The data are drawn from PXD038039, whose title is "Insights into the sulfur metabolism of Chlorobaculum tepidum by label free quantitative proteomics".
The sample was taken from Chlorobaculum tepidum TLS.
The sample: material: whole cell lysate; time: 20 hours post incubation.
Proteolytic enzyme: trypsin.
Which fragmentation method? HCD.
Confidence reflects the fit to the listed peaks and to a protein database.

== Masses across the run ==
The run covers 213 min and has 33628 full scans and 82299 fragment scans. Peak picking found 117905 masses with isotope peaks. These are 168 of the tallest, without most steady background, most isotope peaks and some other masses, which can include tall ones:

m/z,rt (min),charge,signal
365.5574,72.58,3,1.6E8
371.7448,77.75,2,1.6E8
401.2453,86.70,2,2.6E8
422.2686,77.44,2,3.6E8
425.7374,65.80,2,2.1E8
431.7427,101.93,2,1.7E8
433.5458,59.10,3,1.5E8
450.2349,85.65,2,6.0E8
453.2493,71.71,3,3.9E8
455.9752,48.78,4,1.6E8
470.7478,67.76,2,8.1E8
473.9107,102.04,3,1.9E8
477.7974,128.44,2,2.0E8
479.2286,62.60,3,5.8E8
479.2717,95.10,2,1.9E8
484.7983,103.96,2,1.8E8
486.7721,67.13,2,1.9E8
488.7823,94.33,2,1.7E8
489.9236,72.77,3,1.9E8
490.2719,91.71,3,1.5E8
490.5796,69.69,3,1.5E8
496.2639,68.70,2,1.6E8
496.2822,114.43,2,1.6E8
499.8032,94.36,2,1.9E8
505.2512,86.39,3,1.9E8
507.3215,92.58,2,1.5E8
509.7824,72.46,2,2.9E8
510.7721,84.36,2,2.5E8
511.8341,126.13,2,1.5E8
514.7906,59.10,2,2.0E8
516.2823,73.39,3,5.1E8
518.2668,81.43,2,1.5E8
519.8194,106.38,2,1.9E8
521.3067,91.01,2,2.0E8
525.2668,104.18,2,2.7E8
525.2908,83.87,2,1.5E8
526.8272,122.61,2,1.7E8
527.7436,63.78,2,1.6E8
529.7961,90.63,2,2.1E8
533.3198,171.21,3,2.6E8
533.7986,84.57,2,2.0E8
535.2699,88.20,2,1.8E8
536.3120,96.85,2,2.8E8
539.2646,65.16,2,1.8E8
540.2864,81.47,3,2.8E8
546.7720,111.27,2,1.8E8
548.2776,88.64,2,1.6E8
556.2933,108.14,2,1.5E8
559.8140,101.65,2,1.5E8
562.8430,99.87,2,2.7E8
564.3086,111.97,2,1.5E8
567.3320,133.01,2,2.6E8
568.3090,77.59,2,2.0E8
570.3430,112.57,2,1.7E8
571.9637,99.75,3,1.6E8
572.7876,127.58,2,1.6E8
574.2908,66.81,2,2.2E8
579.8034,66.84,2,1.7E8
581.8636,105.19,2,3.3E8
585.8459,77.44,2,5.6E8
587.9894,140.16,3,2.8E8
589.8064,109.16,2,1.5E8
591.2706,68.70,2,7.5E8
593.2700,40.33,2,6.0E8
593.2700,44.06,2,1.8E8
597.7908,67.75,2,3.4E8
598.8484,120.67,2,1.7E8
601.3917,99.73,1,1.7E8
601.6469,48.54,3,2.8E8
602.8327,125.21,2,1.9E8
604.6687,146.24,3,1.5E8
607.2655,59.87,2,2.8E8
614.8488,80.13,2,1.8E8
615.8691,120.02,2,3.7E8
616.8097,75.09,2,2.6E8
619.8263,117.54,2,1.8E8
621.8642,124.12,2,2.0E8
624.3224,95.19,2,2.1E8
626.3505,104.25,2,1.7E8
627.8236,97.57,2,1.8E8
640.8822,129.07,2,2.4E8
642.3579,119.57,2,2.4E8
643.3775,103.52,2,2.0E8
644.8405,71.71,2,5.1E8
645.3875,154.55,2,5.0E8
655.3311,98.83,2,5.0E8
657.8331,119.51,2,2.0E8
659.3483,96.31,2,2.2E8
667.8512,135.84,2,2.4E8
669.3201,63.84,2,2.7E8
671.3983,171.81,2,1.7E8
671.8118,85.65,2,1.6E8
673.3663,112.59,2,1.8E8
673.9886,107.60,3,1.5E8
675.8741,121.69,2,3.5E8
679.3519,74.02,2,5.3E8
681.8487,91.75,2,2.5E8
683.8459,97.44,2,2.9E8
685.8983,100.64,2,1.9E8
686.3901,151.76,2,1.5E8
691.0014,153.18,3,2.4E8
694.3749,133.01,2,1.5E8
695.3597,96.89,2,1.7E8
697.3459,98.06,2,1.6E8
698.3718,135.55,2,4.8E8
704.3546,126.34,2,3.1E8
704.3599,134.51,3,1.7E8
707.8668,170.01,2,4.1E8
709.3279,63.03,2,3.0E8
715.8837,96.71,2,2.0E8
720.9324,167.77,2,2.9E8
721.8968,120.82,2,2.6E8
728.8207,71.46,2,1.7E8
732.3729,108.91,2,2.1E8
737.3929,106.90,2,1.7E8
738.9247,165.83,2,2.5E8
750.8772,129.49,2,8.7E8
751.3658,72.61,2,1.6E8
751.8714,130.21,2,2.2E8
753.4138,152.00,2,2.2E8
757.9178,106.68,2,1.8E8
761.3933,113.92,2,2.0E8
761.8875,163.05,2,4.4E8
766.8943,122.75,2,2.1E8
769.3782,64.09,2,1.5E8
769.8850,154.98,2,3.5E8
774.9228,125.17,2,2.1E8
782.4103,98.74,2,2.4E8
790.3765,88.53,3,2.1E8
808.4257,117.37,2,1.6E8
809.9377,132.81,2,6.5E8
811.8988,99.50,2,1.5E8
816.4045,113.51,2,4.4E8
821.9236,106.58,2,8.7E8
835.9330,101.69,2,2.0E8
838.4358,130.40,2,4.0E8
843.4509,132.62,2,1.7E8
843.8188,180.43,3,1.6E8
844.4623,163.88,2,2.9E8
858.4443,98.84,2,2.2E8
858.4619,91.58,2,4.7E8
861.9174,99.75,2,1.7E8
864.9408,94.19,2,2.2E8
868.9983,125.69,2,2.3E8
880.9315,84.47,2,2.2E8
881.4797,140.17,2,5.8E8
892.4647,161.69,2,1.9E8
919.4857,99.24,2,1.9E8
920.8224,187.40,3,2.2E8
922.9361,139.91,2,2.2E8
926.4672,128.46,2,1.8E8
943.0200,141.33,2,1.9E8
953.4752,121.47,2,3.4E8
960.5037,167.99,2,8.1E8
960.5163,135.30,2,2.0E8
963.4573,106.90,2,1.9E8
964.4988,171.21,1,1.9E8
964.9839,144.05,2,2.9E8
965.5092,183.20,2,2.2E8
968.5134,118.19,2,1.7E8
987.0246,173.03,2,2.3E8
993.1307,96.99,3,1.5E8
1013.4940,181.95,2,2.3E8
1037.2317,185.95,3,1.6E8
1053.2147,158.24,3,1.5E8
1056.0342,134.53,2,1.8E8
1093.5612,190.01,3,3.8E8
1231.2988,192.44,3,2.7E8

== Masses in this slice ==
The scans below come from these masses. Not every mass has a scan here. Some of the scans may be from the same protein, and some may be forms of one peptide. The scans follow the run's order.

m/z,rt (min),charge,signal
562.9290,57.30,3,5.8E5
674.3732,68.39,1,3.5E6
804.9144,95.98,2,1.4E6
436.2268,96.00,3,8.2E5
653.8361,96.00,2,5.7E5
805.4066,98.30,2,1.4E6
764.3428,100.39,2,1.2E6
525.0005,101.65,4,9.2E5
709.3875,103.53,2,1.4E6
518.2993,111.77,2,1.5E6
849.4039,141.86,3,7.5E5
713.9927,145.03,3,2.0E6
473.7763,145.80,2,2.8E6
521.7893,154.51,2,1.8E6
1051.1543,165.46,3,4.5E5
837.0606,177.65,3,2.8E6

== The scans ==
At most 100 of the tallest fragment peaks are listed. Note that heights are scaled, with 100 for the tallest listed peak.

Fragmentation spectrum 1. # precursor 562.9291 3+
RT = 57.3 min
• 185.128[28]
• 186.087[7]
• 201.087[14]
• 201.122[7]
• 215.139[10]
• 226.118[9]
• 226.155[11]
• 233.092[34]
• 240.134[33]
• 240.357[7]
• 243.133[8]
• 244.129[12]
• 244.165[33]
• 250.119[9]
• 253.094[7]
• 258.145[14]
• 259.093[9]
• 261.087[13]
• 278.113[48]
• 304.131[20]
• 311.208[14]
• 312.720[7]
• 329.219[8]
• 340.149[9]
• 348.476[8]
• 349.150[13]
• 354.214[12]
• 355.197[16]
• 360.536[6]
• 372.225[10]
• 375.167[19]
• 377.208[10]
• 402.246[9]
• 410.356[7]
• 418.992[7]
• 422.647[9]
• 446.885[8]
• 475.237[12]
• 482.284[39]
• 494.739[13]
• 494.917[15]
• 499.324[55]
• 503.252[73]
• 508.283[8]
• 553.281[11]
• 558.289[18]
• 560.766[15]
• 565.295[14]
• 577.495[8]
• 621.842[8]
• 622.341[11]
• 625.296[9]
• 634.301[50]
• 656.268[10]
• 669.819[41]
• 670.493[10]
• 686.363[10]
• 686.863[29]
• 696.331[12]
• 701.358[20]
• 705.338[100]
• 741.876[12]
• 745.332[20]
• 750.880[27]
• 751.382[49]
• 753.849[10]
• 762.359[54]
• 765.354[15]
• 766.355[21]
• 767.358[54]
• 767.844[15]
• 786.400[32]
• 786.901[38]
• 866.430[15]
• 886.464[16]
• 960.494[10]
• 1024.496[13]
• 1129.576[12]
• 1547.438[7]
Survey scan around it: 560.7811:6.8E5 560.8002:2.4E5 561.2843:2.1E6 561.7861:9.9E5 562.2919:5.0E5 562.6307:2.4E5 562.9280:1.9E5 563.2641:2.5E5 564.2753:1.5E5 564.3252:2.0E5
Ion assignments: y4 (482.284), y6 2+ +RD (377.208), y8 2+ +HD (503.252), y9 2+ +D (560.766), y10 2+ +F (634.301), y11 2+ +A (669.819), y11 3+ (446.885), y12 2+ +A (705.338), y13 2+ +N (762.359), b2 +YN (278.113), b3 +A (349.150), y8-NH3 2+ (494.739), y10-H2O 2+ (625.296), y12-H2O 2+ (696.331), y13-NH3 2+ (753.849), b2-NH3 (261.087), a2 (250.119)
ID: YNAAFDHDRDGHIR
Chance of being right: 99%
Not ruled out: none close
Protein: Alpha-amylase family protein (CT0977, Q8KDR8)

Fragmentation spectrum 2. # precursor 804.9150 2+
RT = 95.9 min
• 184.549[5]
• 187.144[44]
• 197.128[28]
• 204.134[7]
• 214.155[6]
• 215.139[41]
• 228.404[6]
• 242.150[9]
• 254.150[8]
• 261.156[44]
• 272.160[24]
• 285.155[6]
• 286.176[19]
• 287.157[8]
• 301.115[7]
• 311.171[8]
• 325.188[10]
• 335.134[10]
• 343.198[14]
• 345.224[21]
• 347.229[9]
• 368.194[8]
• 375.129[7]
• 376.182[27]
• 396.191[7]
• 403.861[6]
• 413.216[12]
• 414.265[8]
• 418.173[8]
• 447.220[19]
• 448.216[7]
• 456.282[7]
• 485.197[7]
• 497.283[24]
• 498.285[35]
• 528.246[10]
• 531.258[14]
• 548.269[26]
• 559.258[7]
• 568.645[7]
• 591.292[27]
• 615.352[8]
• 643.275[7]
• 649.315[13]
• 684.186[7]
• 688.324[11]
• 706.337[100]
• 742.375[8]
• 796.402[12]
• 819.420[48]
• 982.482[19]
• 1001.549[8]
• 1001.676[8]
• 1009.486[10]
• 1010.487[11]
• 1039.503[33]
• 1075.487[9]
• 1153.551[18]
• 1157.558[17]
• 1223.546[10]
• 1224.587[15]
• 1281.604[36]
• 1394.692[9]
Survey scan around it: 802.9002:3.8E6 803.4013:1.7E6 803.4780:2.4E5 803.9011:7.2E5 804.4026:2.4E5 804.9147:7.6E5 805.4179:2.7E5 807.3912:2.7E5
Ion assignments: y2 +GK (204.134), y3 +G (261.156), y4 +D (376.182), y5 +A (447.220), y6 +T (548.269), y7 +T (649.315), y8 +G (706.337), y9 +I (819.420), y10 +Y (982.482), y11 +G (1039.503), y12 +N (1153.551), y13 +A (1224.587), y14 +G (1281.604), y15 +L (1394.692), b2 +IT (215.139), b5 +LGA (456.282), y8-H2O (688.324), b2-H2O (197.128), a2 (187.144), precursor-NH3 2+ (796.402), internal LGA (242.150), internal TLG-H2O (254.150), internal TLG (272.160), internal ADGG (301.115), internal NGY (335.134), internal TLGA (343.198), internal NGYI (448.216)
ID: ITLGANGYIGTTADGGK
Chance of being right: 99%
Not ruled out: none close
Protein: Alpha-amylase family protein (CT0977, Q8KDR8)

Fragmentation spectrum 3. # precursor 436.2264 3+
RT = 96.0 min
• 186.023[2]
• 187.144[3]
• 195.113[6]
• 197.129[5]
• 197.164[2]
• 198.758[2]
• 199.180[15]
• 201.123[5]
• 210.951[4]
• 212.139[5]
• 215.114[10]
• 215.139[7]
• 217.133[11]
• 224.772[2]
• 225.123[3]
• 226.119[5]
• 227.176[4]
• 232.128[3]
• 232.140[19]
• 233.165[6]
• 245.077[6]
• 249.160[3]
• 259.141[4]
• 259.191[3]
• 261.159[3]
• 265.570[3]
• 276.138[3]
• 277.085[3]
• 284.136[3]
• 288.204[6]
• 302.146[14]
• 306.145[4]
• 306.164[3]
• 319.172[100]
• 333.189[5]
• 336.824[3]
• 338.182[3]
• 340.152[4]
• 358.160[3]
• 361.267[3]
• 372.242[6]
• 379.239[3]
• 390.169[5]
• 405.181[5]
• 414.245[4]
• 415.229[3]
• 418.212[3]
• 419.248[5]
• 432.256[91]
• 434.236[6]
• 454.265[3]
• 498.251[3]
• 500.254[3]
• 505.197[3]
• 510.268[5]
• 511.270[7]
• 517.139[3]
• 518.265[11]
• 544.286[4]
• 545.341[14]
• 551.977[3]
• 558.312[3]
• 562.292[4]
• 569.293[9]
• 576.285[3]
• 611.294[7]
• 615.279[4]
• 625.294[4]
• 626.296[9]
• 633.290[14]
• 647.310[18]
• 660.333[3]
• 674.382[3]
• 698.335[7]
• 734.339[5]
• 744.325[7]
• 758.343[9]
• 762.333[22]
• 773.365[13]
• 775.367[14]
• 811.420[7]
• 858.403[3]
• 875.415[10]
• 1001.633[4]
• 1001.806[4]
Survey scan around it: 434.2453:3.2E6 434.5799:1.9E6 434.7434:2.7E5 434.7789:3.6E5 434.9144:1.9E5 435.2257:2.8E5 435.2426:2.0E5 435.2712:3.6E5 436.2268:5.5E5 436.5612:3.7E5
Ion assignments: y2 +GR (232.140), y3 +S (319.172), y4 +I (432.256), y5 +L (545.341), y6 +E (674.382), b2 +KM(+15.99) (276.138), b3 +E (405.181), b4 +L (518.265), b5 +D (633.290), b6 +E (762.333), b7 +L (875.415), y2-NH3 (215.114), y3-NH3 (302.146), y4-H2O (414.245), y4-NH3 (415.229), b2-CH4SO (212.139), b4-CH4SO (454.265), b4-H2O (500.254), b5-CH4SO (569.293), b5-H2O (615.279), b6-CH4SO (698.335), b6-H2O (744.325), b7-CH4SO (811.420), a6 (734.339), internal LI-CO (199.180), internal IS (201.123), internal LI (227.176), internal DE (245.077), internal M(+15.99)E (277.085), internal ELD-H2O (340.152), internal ELD (358.160), internal M(+15.99)EL (390.169), internal M(+15.99)ELD (505.197)
ID: KM(+15.99)ELDELISGR
Chance of being right: 99%
Not ruled out: none close
Protein: Alpha-amylase family protein (CT0977, Q8KDR8)

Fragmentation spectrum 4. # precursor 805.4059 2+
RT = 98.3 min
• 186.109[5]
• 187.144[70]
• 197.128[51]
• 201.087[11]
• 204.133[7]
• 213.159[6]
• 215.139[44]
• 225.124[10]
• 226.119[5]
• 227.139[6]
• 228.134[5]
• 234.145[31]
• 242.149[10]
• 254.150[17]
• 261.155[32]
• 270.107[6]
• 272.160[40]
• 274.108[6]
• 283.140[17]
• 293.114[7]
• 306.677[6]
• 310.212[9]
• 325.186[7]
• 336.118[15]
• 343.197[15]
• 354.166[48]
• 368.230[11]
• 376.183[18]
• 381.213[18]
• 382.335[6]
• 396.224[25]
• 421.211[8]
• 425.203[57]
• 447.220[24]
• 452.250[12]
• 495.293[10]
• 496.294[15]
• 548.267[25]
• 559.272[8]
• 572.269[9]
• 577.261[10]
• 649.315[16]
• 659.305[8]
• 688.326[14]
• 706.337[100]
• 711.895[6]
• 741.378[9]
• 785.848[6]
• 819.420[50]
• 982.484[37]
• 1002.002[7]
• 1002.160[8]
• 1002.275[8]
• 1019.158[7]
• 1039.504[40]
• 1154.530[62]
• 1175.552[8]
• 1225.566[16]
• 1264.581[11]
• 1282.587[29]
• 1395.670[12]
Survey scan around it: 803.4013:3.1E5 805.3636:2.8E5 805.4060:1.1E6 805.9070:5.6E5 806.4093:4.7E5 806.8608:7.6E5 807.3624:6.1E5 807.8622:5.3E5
Relative to scan 2, the neutral mass is about 0.98 Da heavier. Recurring here: that scan's y4, y5, y6, y7, y8, y9, y10 and y11. Moved by the same mass: that scan's y12 to 1154.530, y13 to 1225.566, y14 to 1282.587, y15 to 1395.670.
Ion assignments: y2 +GK (204.133), y3 +G (261.155), y4 +D (376.183), y5 +A (447.220), y6 +T (548.267), y7 +T (649.315), y8 +G (706.337), y9 +I (819.420), y10 +Y (982.484), y11 +G (1039.504), y12 +N(+0.98) (1154.530), y13 +A (1225.566), y14 +G (1282.587), y15 +L (1395.670), b2 +IT (215.139), y8-H2O (688.326), y14-H2O (1264.581), b2-H2O (197.128), b3-H2O (310.212), a2 (187.144), internal LGA (242.149), internal TLG-H2O (254.150), internal TLG (272.160), internal N(+0.98)GY (336.118), internal TLGA (343.197)
ID: ITLGAN(+0.98)GYIGTTADGGK
Chance of being right: 99%
Not ruled out: none close
Protein: Alpha-amylase family protein (CT0977, Q8KDR8)

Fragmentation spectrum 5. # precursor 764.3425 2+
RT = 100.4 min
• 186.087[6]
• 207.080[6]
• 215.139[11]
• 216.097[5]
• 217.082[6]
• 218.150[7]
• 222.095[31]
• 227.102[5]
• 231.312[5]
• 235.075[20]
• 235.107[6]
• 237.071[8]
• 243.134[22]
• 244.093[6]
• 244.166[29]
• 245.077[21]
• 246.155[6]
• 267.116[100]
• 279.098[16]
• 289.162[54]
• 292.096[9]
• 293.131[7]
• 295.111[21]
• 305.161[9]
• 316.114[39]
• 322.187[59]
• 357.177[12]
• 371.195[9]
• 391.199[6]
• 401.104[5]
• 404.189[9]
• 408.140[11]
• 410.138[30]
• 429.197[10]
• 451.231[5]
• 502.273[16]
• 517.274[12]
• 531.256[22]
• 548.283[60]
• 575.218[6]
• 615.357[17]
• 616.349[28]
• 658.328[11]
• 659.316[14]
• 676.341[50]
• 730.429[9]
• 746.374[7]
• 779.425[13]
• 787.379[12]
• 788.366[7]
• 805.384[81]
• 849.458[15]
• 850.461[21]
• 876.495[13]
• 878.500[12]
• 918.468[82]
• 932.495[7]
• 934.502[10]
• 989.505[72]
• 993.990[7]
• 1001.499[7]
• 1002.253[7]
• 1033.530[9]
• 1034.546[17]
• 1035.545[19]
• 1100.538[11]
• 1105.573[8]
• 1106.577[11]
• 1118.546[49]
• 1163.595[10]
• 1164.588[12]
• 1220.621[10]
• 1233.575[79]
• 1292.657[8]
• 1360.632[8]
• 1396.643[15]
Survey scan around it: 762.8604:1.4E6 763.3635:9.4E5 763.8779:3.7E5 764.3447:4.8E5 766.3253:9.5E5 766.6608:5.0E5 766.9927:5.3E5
Ion assignments: y2 +FR (322.187), y3 +E (451.231), y4 +P (548.283), y5 +Q (676.341), y6 +E (805.384), y7 +L (918.468), y8 +A (989.505), y9 +E (1118.546), y10 +D (1233.575), y11 +Y (1396.643), b2 +MY (295.111), b3 +D (410.138), y2-NH3 (305.161), y4-NH3 (531.256), y5-H2O (658.328), y5-NH3 (659.316), y6-H2O (787.379), y9-H2O (1100.538), a2 (267.116), internal LE-CO (215.139), internal DE-CO (217.082), internal PE (227.102), internal LE (243.134), internal DE (245.077), internal YD (279.098), internal DEA (316.114), internal LEQ (371.195), internal YDE (408.140), internal DEAL (429.197)
ID: MYDEALEQPEFR
Chance of being right: 99%
Not ruled out: none close
Protein: Alpha-amylase family protein (CT0977, Q8KDR8)
Probable co-eluting peptide: M(+15.99)SGAGNDFIVIDNR, charge 2, m/z 762.86; its peaks: b2 (235.075), y2 (289.162), b3 (292.096), y3 (404.189), y4 (517.274), y7 (876.495)

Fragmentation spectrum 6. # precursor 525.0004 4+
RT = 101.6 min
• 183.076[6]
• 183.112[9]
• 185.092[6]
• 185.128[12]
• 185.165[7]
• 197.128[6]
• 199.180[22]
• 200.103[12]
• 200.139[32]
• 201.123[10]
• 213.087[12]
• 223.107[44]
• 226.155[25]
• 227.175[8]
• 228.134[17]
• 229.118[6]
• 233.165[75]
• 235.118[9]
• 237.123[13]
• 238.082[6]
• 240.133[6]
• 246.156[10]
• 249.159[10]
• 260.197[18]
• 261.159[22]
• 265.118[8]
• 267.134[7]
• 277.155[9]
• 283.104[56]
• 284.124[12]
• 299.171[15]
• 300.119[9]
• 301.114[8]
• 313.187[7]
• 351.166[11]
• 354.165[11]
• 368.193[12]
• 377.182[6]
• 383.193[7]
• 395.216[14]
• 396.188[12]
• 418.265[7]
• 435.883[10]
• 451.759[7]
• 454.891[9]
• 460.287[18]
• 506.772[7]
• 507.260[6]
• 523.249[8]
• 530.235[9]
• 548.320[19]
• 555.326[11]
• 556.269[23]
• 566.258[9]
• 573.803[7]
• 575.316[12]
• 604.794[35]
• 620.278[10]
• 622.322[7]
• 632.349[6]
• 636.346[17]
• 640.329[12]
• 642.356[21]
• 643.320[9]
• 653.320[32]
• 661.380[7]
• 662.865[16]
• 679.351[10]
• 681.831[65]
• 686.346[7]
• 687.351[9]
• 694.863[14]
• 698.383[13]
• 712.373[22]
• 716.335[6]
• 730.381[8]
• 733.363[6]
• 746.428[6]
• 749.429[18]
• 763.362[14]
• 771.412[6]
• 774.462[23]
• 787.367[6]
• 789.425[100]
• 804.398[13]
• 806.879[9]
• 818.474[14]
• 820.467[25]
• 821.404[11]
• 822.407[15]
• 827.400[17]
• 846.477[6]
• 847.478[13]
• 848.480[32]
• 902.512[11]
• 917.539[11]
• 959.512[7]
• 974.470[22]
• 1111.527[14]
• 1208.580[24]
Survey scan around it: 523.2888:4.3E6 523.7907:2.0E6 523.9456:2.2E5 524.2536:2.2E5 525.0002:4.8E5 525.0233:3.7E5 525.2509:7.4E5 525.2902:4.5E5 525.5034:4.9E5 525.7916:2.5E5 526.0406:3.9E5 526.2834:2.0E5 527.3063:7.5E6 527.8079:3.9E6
Ion assignments: y2 +AR (246.156), y4 +TL (460.287), y5 +D (575.316), y6 +H (712.373), y7 +D (827.400), y8 +F (974.470), y9 +H (1111.527), y9 2+ (556.269), y10 +P (1208.580), y10 2+ (604.794), y11 2+ +P (653.320), y11 3+ (435.883), y12 2+ +G (681.831), y12 3+ (454.891), y13 2+ +Y (763.362), y14 2+ +S (806.879), b3 +EGN (301.114), b3-H2O (283.104), b4-H2O (396.188), internal NLA (299.171)
ID: EGNLASYGPPHFDHDTLAR
Chance of being right: 99%
Not ruled out: none close
Protein: Alpha-amylase family protein (CT0977, Q8KDR8)

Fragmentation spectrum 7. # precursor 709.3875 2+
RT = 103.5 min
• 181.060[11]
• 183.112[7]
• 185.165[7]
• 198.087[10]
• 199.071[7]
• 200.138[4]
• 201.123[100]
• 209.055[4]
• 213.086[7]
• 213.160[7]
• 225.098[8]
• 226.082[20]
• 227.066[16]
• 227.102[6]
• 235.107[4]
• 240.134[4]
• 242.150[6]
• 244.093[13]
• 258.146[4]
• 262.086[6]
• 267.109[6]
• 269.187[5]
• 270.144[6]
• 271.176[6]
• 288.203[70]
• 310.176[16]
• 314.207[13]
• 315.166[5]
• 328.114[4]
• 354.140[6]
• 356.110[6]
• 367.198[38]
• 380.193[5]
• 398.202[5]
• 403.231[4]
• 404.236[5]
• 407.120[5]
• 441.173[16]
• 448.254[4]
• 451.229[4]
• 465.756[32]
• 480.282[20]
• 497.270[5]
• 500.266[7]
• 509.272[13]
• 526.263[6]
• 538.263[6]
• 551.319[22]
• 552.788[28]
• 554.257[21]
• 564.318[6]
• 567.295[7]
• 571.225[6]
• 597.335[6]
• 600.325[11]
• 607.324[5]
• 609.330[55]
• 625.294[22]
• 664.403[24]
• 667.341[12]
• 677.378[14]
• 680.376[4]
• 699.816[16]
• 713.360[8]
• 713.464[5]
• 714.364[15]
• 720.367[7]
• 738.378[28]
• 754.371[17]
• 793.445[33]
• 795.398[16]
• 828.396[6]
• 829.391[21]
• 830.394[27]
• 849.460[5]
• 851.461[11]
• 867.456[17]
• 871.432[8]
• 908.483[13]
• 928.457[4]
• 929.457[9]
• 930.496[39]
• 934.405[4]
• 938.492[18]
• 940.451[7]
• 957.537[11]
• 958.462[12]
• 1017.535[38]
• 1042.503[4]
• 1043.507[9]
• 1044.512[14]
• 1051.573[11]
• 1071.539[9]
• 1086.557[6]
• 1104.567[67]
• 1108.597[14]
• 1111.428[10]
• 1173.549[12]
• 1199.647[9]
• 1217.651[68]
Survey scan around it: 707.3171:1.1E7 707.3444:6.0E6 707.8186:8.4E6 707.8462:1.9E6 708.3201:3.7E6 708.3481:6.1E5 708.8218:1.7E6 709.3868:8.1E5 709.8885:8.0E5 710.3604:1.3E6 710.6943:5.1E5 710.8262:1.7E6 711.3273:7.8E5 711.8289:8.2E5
Ion assignments: no ion series assigned
ID: no confident match

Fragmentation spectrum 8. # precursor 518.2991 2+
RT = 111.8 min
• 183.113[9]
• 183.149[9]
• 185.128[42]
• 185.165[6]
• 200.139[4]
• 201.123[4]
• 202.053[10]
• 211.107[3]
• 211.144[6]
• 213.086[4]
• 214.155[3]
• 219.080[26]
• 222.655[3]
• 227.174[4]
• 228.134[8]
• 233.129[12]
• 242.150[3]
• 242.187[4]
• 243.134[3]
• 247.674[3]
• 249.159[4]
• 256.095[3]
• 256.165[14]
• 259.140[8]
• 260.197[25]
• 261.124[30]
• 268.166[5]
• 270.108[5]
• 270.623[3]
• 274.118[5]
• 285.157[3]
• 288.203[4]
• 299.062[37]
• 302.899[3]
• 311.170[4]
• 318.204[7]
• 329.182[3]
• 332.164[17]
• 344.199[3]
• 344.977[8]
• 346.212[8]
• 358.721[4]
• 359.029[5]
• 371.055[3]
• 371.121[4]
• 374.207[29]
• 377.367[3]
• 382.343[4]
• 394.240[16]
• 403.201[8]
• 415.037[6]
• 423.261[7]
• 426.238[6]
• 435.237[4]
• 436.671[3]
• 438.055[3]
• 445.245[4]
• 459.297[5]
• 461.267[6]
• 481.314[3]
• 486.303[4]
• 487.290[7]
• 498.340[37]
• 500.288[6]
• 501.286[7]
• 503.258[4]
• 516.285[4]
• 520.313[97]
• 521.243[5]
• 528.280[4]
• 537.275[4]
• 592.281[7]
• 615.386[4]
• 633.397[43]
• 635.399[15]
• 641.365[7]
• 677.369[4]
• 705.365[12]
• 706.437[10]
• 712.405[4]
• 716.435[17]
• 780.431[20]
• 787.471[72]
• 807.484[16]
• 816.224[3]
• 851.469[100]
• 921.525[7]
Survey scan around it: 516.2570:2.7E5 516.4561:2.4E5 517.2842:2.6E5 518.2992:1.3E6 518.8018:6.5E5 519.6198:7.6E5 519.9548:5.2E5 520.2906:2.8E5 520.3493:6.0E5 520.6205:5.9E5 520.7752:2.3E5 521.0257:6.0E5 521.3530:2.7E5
Ion assignments: y2 +IK (260.197), y3 +Y (423.261), y4 +P (520.313), y5 +L (633.397), y6 +M(+15.99) (780.431), y7 +A (851.469), y7 2+ (426.238), b2 +AI (185.128), b3 +A (256.165), b4 +M(+15.99) (403.201), b5 +L (516.285), y2-H2O (242.187), y6-CH4SO (716.435), y7-CH4SO (787.471), y7-CH4SO 2+ (394.240), b7-CH4SO (712.405), precursor-CH4SO 2+ (486.303), internal IAM(+15.99) (332.164), internal LPY (374.207), internal IAM(+15.99)L (445.245), internal LPYI (487.290), internal M(+15.99)LPY (521.243)
ID: AIAM(+15.99)LPYIK
Chance of being right: 99%
Not ruled out: none close
Protein: Alpha-amylase family protein (CT0977, Q8KDR8)

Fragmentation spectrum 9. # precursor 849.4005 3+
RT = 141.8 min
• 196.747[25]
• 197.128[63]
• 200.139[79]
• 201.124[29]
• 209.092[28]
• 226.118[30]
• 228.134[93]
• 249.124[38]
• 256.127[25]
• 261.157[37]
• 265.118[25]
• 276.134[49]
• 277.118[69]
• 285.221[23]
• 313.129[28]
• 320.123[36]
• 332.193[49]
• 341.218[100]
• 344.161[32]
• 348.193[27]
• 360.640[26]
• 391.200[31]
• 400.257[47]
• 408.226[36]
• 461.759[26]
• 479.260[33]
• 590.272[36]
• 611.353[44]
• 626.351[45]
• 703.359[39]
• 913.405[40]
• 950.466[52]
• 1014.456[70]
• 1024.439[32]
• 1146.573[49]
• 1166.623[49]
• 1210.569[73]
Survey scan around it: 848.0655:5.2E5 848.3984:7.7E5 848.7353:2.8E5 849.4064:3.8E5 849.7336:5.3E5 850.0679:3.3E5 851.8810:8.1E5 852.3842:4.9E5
Ion assignments: y3 +GQK (332.193), y4 +F (479.260), y8 (913.405), y9 +T (1014.456), y11 +PV (1210.569), b2 +NL (228.134), b3 +L (341.218), y11-CH4SO (1146.573), a2 (200.139), internal FAG (276.134)
ID: NLLFAGNSNFEEPVTGTM(+15.99)EFGQK
Chance of being right: 90%
Not ruled out: none close
Protein: Alpha-amylase family protein (CT0977, Q8KDR8)

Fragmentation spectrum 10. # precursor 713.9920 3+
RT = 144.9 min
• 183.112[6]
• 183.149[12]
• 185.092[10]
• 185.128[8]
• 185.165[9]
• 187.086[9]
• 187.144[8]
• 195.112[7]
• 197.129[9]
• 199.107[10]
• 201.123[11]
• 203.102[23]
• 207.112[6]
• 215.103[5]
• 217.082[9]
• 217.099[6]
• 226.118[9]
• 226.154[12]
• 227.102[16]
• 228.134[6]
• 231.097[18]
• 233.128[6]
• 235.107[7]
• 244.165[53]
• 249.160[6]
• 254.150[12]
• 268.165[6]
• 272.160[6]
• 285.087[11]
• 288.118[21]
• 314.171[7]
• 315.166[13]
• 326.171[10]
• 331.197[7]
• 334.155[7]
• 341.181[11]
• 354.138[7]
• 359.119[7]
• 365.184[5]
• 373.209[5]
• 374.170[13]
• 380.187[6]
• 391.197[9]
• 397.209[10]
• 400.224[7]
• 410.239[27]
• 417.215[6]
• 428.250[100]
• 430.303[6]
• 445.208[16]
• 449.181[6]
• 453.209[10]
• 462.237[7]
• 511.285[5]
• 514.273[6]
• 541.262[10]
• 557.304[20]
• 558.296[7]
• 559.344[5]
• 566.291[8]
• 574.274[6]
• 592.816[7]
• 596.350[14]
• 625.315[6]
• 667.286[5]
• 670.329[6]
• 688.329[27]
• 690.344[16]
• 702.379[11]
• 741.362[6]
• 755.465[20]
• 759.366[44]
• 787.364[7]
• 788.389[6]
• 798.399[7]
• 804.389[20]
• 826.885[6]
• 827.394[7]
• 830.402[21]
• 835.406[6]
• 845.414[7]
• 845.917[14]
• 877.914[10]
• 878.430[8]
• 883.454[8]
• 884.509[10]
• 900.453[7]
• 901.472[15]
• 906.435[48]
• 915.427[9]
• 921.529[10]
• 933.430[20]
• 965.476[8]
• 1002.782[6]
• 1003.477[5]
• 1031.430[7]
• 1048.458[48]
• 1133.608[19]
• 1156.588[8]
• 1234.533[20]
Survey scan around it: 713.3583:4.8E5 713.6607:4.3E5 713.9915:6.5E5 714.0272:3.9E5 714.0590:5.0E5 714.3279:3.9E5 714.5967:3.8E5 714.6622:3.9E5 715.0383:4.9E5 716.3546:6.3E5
Ion assignments: y2 +PK (244.165), y3 +S (331.197), y4 +P (428.250), y6 +FD (690.344), y7 +N (804.389), y8 +E (933.430), y9 +D (1048.458), y10 +W (1234.533), b3 +KDA (315.166), b5 +PE (541.262), b6 +F (688.329), b7 +A (759.366), b7 2+ (380.187), b8 +F (906.435), y2-H2O (226.154), y3-NH3 (314.171), y4-H2O (410.239), y7-NH3 (787.364), y8-H2O (915.427), y9-NH3 (1031.430), b2-H2O (226.118), b2-NH3 (227.102), b7-H2O (741.362), b8-NH3 2+ (445.208), internal PS (185.092), internal FW (334.155), internal DEN (359.119), internal PEF (374.170), internal FWD (449.181)
ID: KDAPEFAFWDENFDPSPK
Chance of being right: 99%
Not ruled out: none close
Protein: Alpha-amylase family protein (CT0977, Q8KDR8)

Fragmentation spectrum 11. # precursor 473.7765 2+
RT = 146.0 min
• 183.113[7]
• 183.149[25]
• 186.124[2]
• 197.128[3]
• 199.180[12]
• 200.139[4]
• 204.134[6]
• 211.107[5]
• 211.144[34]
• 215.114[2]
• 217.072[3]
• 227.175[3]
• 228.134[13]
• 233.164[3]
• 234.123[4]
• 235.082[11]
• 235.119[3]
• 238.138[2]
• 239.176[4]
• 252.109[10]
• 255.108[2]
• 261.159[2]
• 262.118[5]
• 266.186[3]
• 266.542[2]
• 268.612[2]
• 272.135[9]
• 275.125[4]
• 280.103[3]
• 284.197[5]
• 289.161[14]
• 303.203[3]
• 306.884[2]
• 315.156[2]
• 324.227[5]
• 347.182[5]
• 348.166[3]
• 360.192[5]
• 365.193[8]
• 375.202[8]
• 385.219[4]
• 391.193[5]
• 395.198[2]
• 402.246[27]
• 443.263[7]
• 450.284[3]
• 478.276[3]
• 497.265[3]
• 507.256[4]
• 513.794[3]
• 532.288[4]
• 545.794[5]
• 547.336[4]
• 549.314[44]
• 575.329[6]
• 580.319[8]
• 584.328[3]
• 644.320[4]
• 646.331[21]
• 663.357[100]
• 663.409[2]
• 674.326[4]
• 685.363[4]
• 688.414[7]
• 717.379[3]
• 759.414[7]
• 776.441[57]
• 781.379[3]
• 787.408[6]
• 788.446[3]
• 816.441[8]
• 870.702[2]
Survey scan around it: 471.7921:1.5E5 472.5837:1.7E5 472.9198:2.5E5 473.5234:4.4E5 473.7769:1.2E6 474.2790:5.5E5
Ion assignments: y2 +NR (289.161), y3 +L (402.246), y4 +F (549.314), y5 +N (663.357), y6 +L (776.441), b3 +GLL (284.197), y2-NH3 (272.135), y3-NH3 (385.219), y4-NH3 (532.288), y5-NH3 (646.331), y6-NH3 (759.414), b3-H2O (266.186), internal LN-CO (200.139), internal LN (228.134), internal FL-CO (233.164), internal NF-CO (234.123), internal FL (261.159), internal NF (262.118), internal LNF (375.202)
ID: GLLNFLNR
Chance of being right: 99%
Not ruled out: none close
Protein: Alpha-amylase family protein (CT0977, Q8KDR8)
Probable co-eluting peptide: ILNHPLIPLVHHGM(+15.99)VGK, charge 4, m/z 473.52; its peaks: y2 (204.134), b2 (227.175), y3 (303.203), b4 (478.276), y5 (507.256), b5 (575.329), y6 (644.320), b6 (688.414), y7 (781.379)

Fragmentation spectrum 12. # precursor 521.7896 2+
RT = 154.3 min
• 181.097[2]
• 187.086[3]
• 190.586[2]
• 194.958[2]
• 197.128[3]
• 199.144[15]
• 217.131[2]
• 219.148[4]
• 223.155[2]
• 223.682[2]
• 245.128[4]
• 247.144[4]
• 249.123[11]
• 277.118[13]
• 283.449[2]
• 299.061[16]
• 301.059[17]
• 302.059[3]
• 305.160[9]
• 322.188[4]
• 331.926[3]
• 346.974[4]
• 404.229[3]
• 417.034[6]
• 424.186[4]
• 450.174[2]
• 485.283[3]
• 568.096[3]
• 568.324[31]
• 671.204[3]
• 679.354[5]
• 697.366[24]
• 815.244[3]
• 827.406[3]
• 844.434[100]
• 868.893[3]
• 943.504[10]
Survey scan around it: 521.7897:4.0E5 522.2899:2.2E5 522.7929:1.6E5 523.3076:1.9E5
Ion assignments: y2 +FR (322.188), y4 +FV (568.324), y5 +E (697.366), y6 +F (844.434), y7 +V (943.504), b2 +VV (199.144), y2-NH3 (305.160), y3-NH3 (404.229), y5-H2O (679.354), y6-NH3 (827.406), internal VF-CO (219.148), internal VF (247.144), internal FE-CO (249.123), internal FE (277.118), internal FEF (424.186)
ID: VVFEFVFR
Chance of being right: 99%
Not ruled out: none close
Protein: Alpha-amylase family protein (CT0977, Q8KDR8)

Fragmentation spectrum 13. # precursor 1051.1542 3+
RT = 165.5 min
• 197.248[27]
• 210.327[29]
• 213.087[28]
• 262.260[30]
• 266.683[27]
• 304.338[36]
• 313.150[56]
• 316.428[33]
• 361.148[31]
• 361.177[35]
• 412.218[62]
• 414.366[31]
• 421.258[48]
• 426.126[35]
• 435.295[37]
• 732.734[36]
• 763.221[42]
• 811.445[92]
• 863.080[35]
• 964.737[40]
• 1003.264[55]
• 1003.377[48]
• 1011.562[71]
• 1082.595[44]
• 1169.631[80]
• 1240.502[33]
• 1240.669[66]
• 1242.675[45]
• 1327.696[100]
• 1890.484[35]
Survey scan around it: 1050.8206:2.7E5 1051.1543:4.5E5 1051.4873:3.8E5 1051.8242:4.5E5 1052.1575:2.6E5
Ion assignments: y3 +FVR (421.258), y6 +YNL (811.445), y8 +TV (1011.562), y9 +A (1082.595), y10 +S (1169.631), y11 +A (1240.669), y12 +S (1327.696), b4-H2O (313.150), b5-H2O (412.218), internal PD (213.087)
ID: ASATVMPDTTEM(+15.99)SGQNWSASATVYNLFVR at M+1
Chance of being right: 45%
Not ruled out: ASATVM(+15.99)PDTTEMSGQNWSASATVYNLFVR at M+1 (30%); ASATVMPDTTEMSGQNW(+15.99)SASATVYNLFVR at M+1 (10%)
The site of the modification is ambiguous.
Protein: Alpha-amylase family protein (CT0977, Q8KDR8)

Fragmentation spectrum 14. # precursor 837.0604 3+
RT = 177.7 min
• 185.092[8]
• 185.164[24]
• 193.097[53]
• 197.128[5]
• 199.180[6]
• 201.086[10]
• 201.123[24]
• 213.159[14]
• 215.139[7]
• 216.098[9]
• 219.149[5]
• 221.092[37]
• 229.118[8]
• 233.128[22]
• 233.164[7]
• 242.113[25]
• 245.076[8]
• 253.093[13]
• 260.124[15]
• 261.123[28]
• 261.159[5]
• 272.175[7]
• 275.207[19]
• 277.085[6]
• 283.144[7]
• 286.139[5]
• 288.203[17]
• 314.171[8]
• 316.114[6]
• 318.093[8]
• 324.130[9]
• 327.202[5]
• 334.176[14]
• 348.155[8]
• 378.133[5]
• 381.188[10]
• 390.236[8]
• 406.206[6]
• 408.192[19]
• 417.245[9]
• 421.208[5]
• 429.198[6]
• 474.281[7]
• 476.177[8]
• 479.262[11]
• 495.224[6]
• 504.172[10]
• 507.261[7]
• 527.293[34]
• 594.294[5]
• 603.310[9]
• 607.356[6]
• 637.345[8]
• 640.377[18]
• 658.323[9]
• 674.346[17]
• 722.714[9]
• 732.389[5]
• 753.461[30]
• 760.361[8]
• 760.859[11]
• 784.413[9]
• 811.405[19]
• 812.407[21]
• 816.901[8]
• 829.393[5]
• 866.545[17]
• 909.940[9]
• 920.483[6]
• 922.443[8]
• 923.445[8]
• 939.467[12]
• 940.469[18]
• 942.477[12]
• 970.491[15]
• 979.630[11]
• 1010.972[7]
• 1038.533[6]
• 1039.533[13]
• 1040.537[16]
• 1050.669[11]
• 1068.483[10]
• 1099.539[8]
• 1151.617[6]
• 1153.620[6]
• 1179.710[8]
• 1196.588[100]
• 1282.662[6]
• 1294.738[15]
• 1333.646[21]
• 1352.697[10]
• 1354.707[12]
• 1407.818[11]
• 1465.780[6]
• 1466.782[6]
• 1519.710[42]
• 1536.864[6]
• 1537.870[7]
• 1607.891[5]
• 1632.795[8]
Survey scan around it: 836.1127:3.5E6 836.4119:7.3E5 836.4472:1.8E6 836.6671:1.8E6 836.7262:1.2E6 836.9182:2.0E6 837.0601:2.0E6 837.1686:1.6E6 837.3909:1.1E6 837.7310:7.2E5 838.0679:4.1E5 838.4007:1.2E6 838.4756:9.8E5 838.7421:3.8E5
Ion assignments: y2 +LR (288.203), y3 +W (474.281), y4 +Y (637.345), y5 +F (784.413), y6 +W (970.491), y7 +E (1099.539), y8 +P (1196.588), y9 +H (1333.646), y11 +GE (1519.710), y11 2+ (760.361), y12 +I (1632.795), y12 2+ (816.901), y13 2+ +W (909.940), y15 2+ +SD (1010.972), y16 2+ +D (1068.483), b3 +TAS (260.124), y9-H2O 2+ (658.323), b3-H2O (242.113), internal DSD (318.093), internal GEH (324.130), internal DSDW (504.172), y11 2+ M+1 (760.859)
ID: TASIDSDWIGEHPEWFYWLR at M+1
Chance of being right: 99%
Not ruled out: none close
Protein: Alpha-amylase family protein (CT0977, Q8KDR8)

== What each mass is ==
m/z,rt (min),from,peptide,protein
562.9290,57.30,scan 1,YNAAFDHDRDGHIR,Alpha-amylase family protein (Q8KDR8)
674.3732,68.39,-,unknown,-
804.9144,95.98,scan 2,ITLGANGYIGTTADGGK,Alpha-amylase family protein (Q8KDR8)
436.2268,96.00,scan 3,KM(+15.99)ELDELISGR,Alpha-amylase family protein (Q8KDR8)
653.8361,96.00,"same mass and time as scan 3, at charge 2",KM(+15.99)ELDELISGR,Alpha-amylase family protein (Q8KDR8)
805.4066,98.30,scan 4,ITLGAN(+0.98)GYIGTTADGGK,Alpha-amylase family protein (Q8KDR8)
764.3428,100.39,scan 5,MYDEALEQPEFR,Alpha-amylase family protein (Q8KDR8)
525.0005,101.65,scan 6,EGNLASYGPPHFDHDTLAR,Alpha-amylase family protein (Q8KDR8)
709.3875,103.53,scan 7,unknown,-
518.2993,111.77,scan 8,AIAM(+15.99)LPYIK,Alpha-amylase family protein (Q8KDR8)
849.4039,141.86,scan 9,NLLFAGNSNFEEPVTGTM(+15.99)EFGQK,Alpha-amylase family protein (Q8KDR8)
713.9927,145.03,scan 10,KDAPEFAFWDENFDPSPK,Alpha-amylase family protein (Q8KDR8)
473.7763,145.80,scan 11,GLLNFLNR,Alpha-amylase family protein (Q8KDR8)
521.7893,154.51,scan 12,VVFEFVFR,Alpha-amylase family protein (Q8KDR8)
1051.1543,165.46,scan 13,ASATVMPDTTEM(+15.99)SGQNWSASATVYNLFVR at M+1 (site uncertain),Alpha-amylase family protein (Q8KDR8)
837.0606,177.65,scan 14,TASIDSDWIGEHPEWFYWLR at M+1,Alpha-amylase family protein (Q8KDR8)

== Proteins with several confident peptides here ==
- Scans 1, 2, 3, 4, 5, 6, 8, 9, 10, 11, 12, 13 and 14: 12 peptides of Alpha-amylase family protein (CT0977, Q8KDR8). These scans cover residues 17-59, 76-84, 151-178, 180-198, 229-245, 288-299, 345-362, 387-394 and 540-573 of its 602 residues.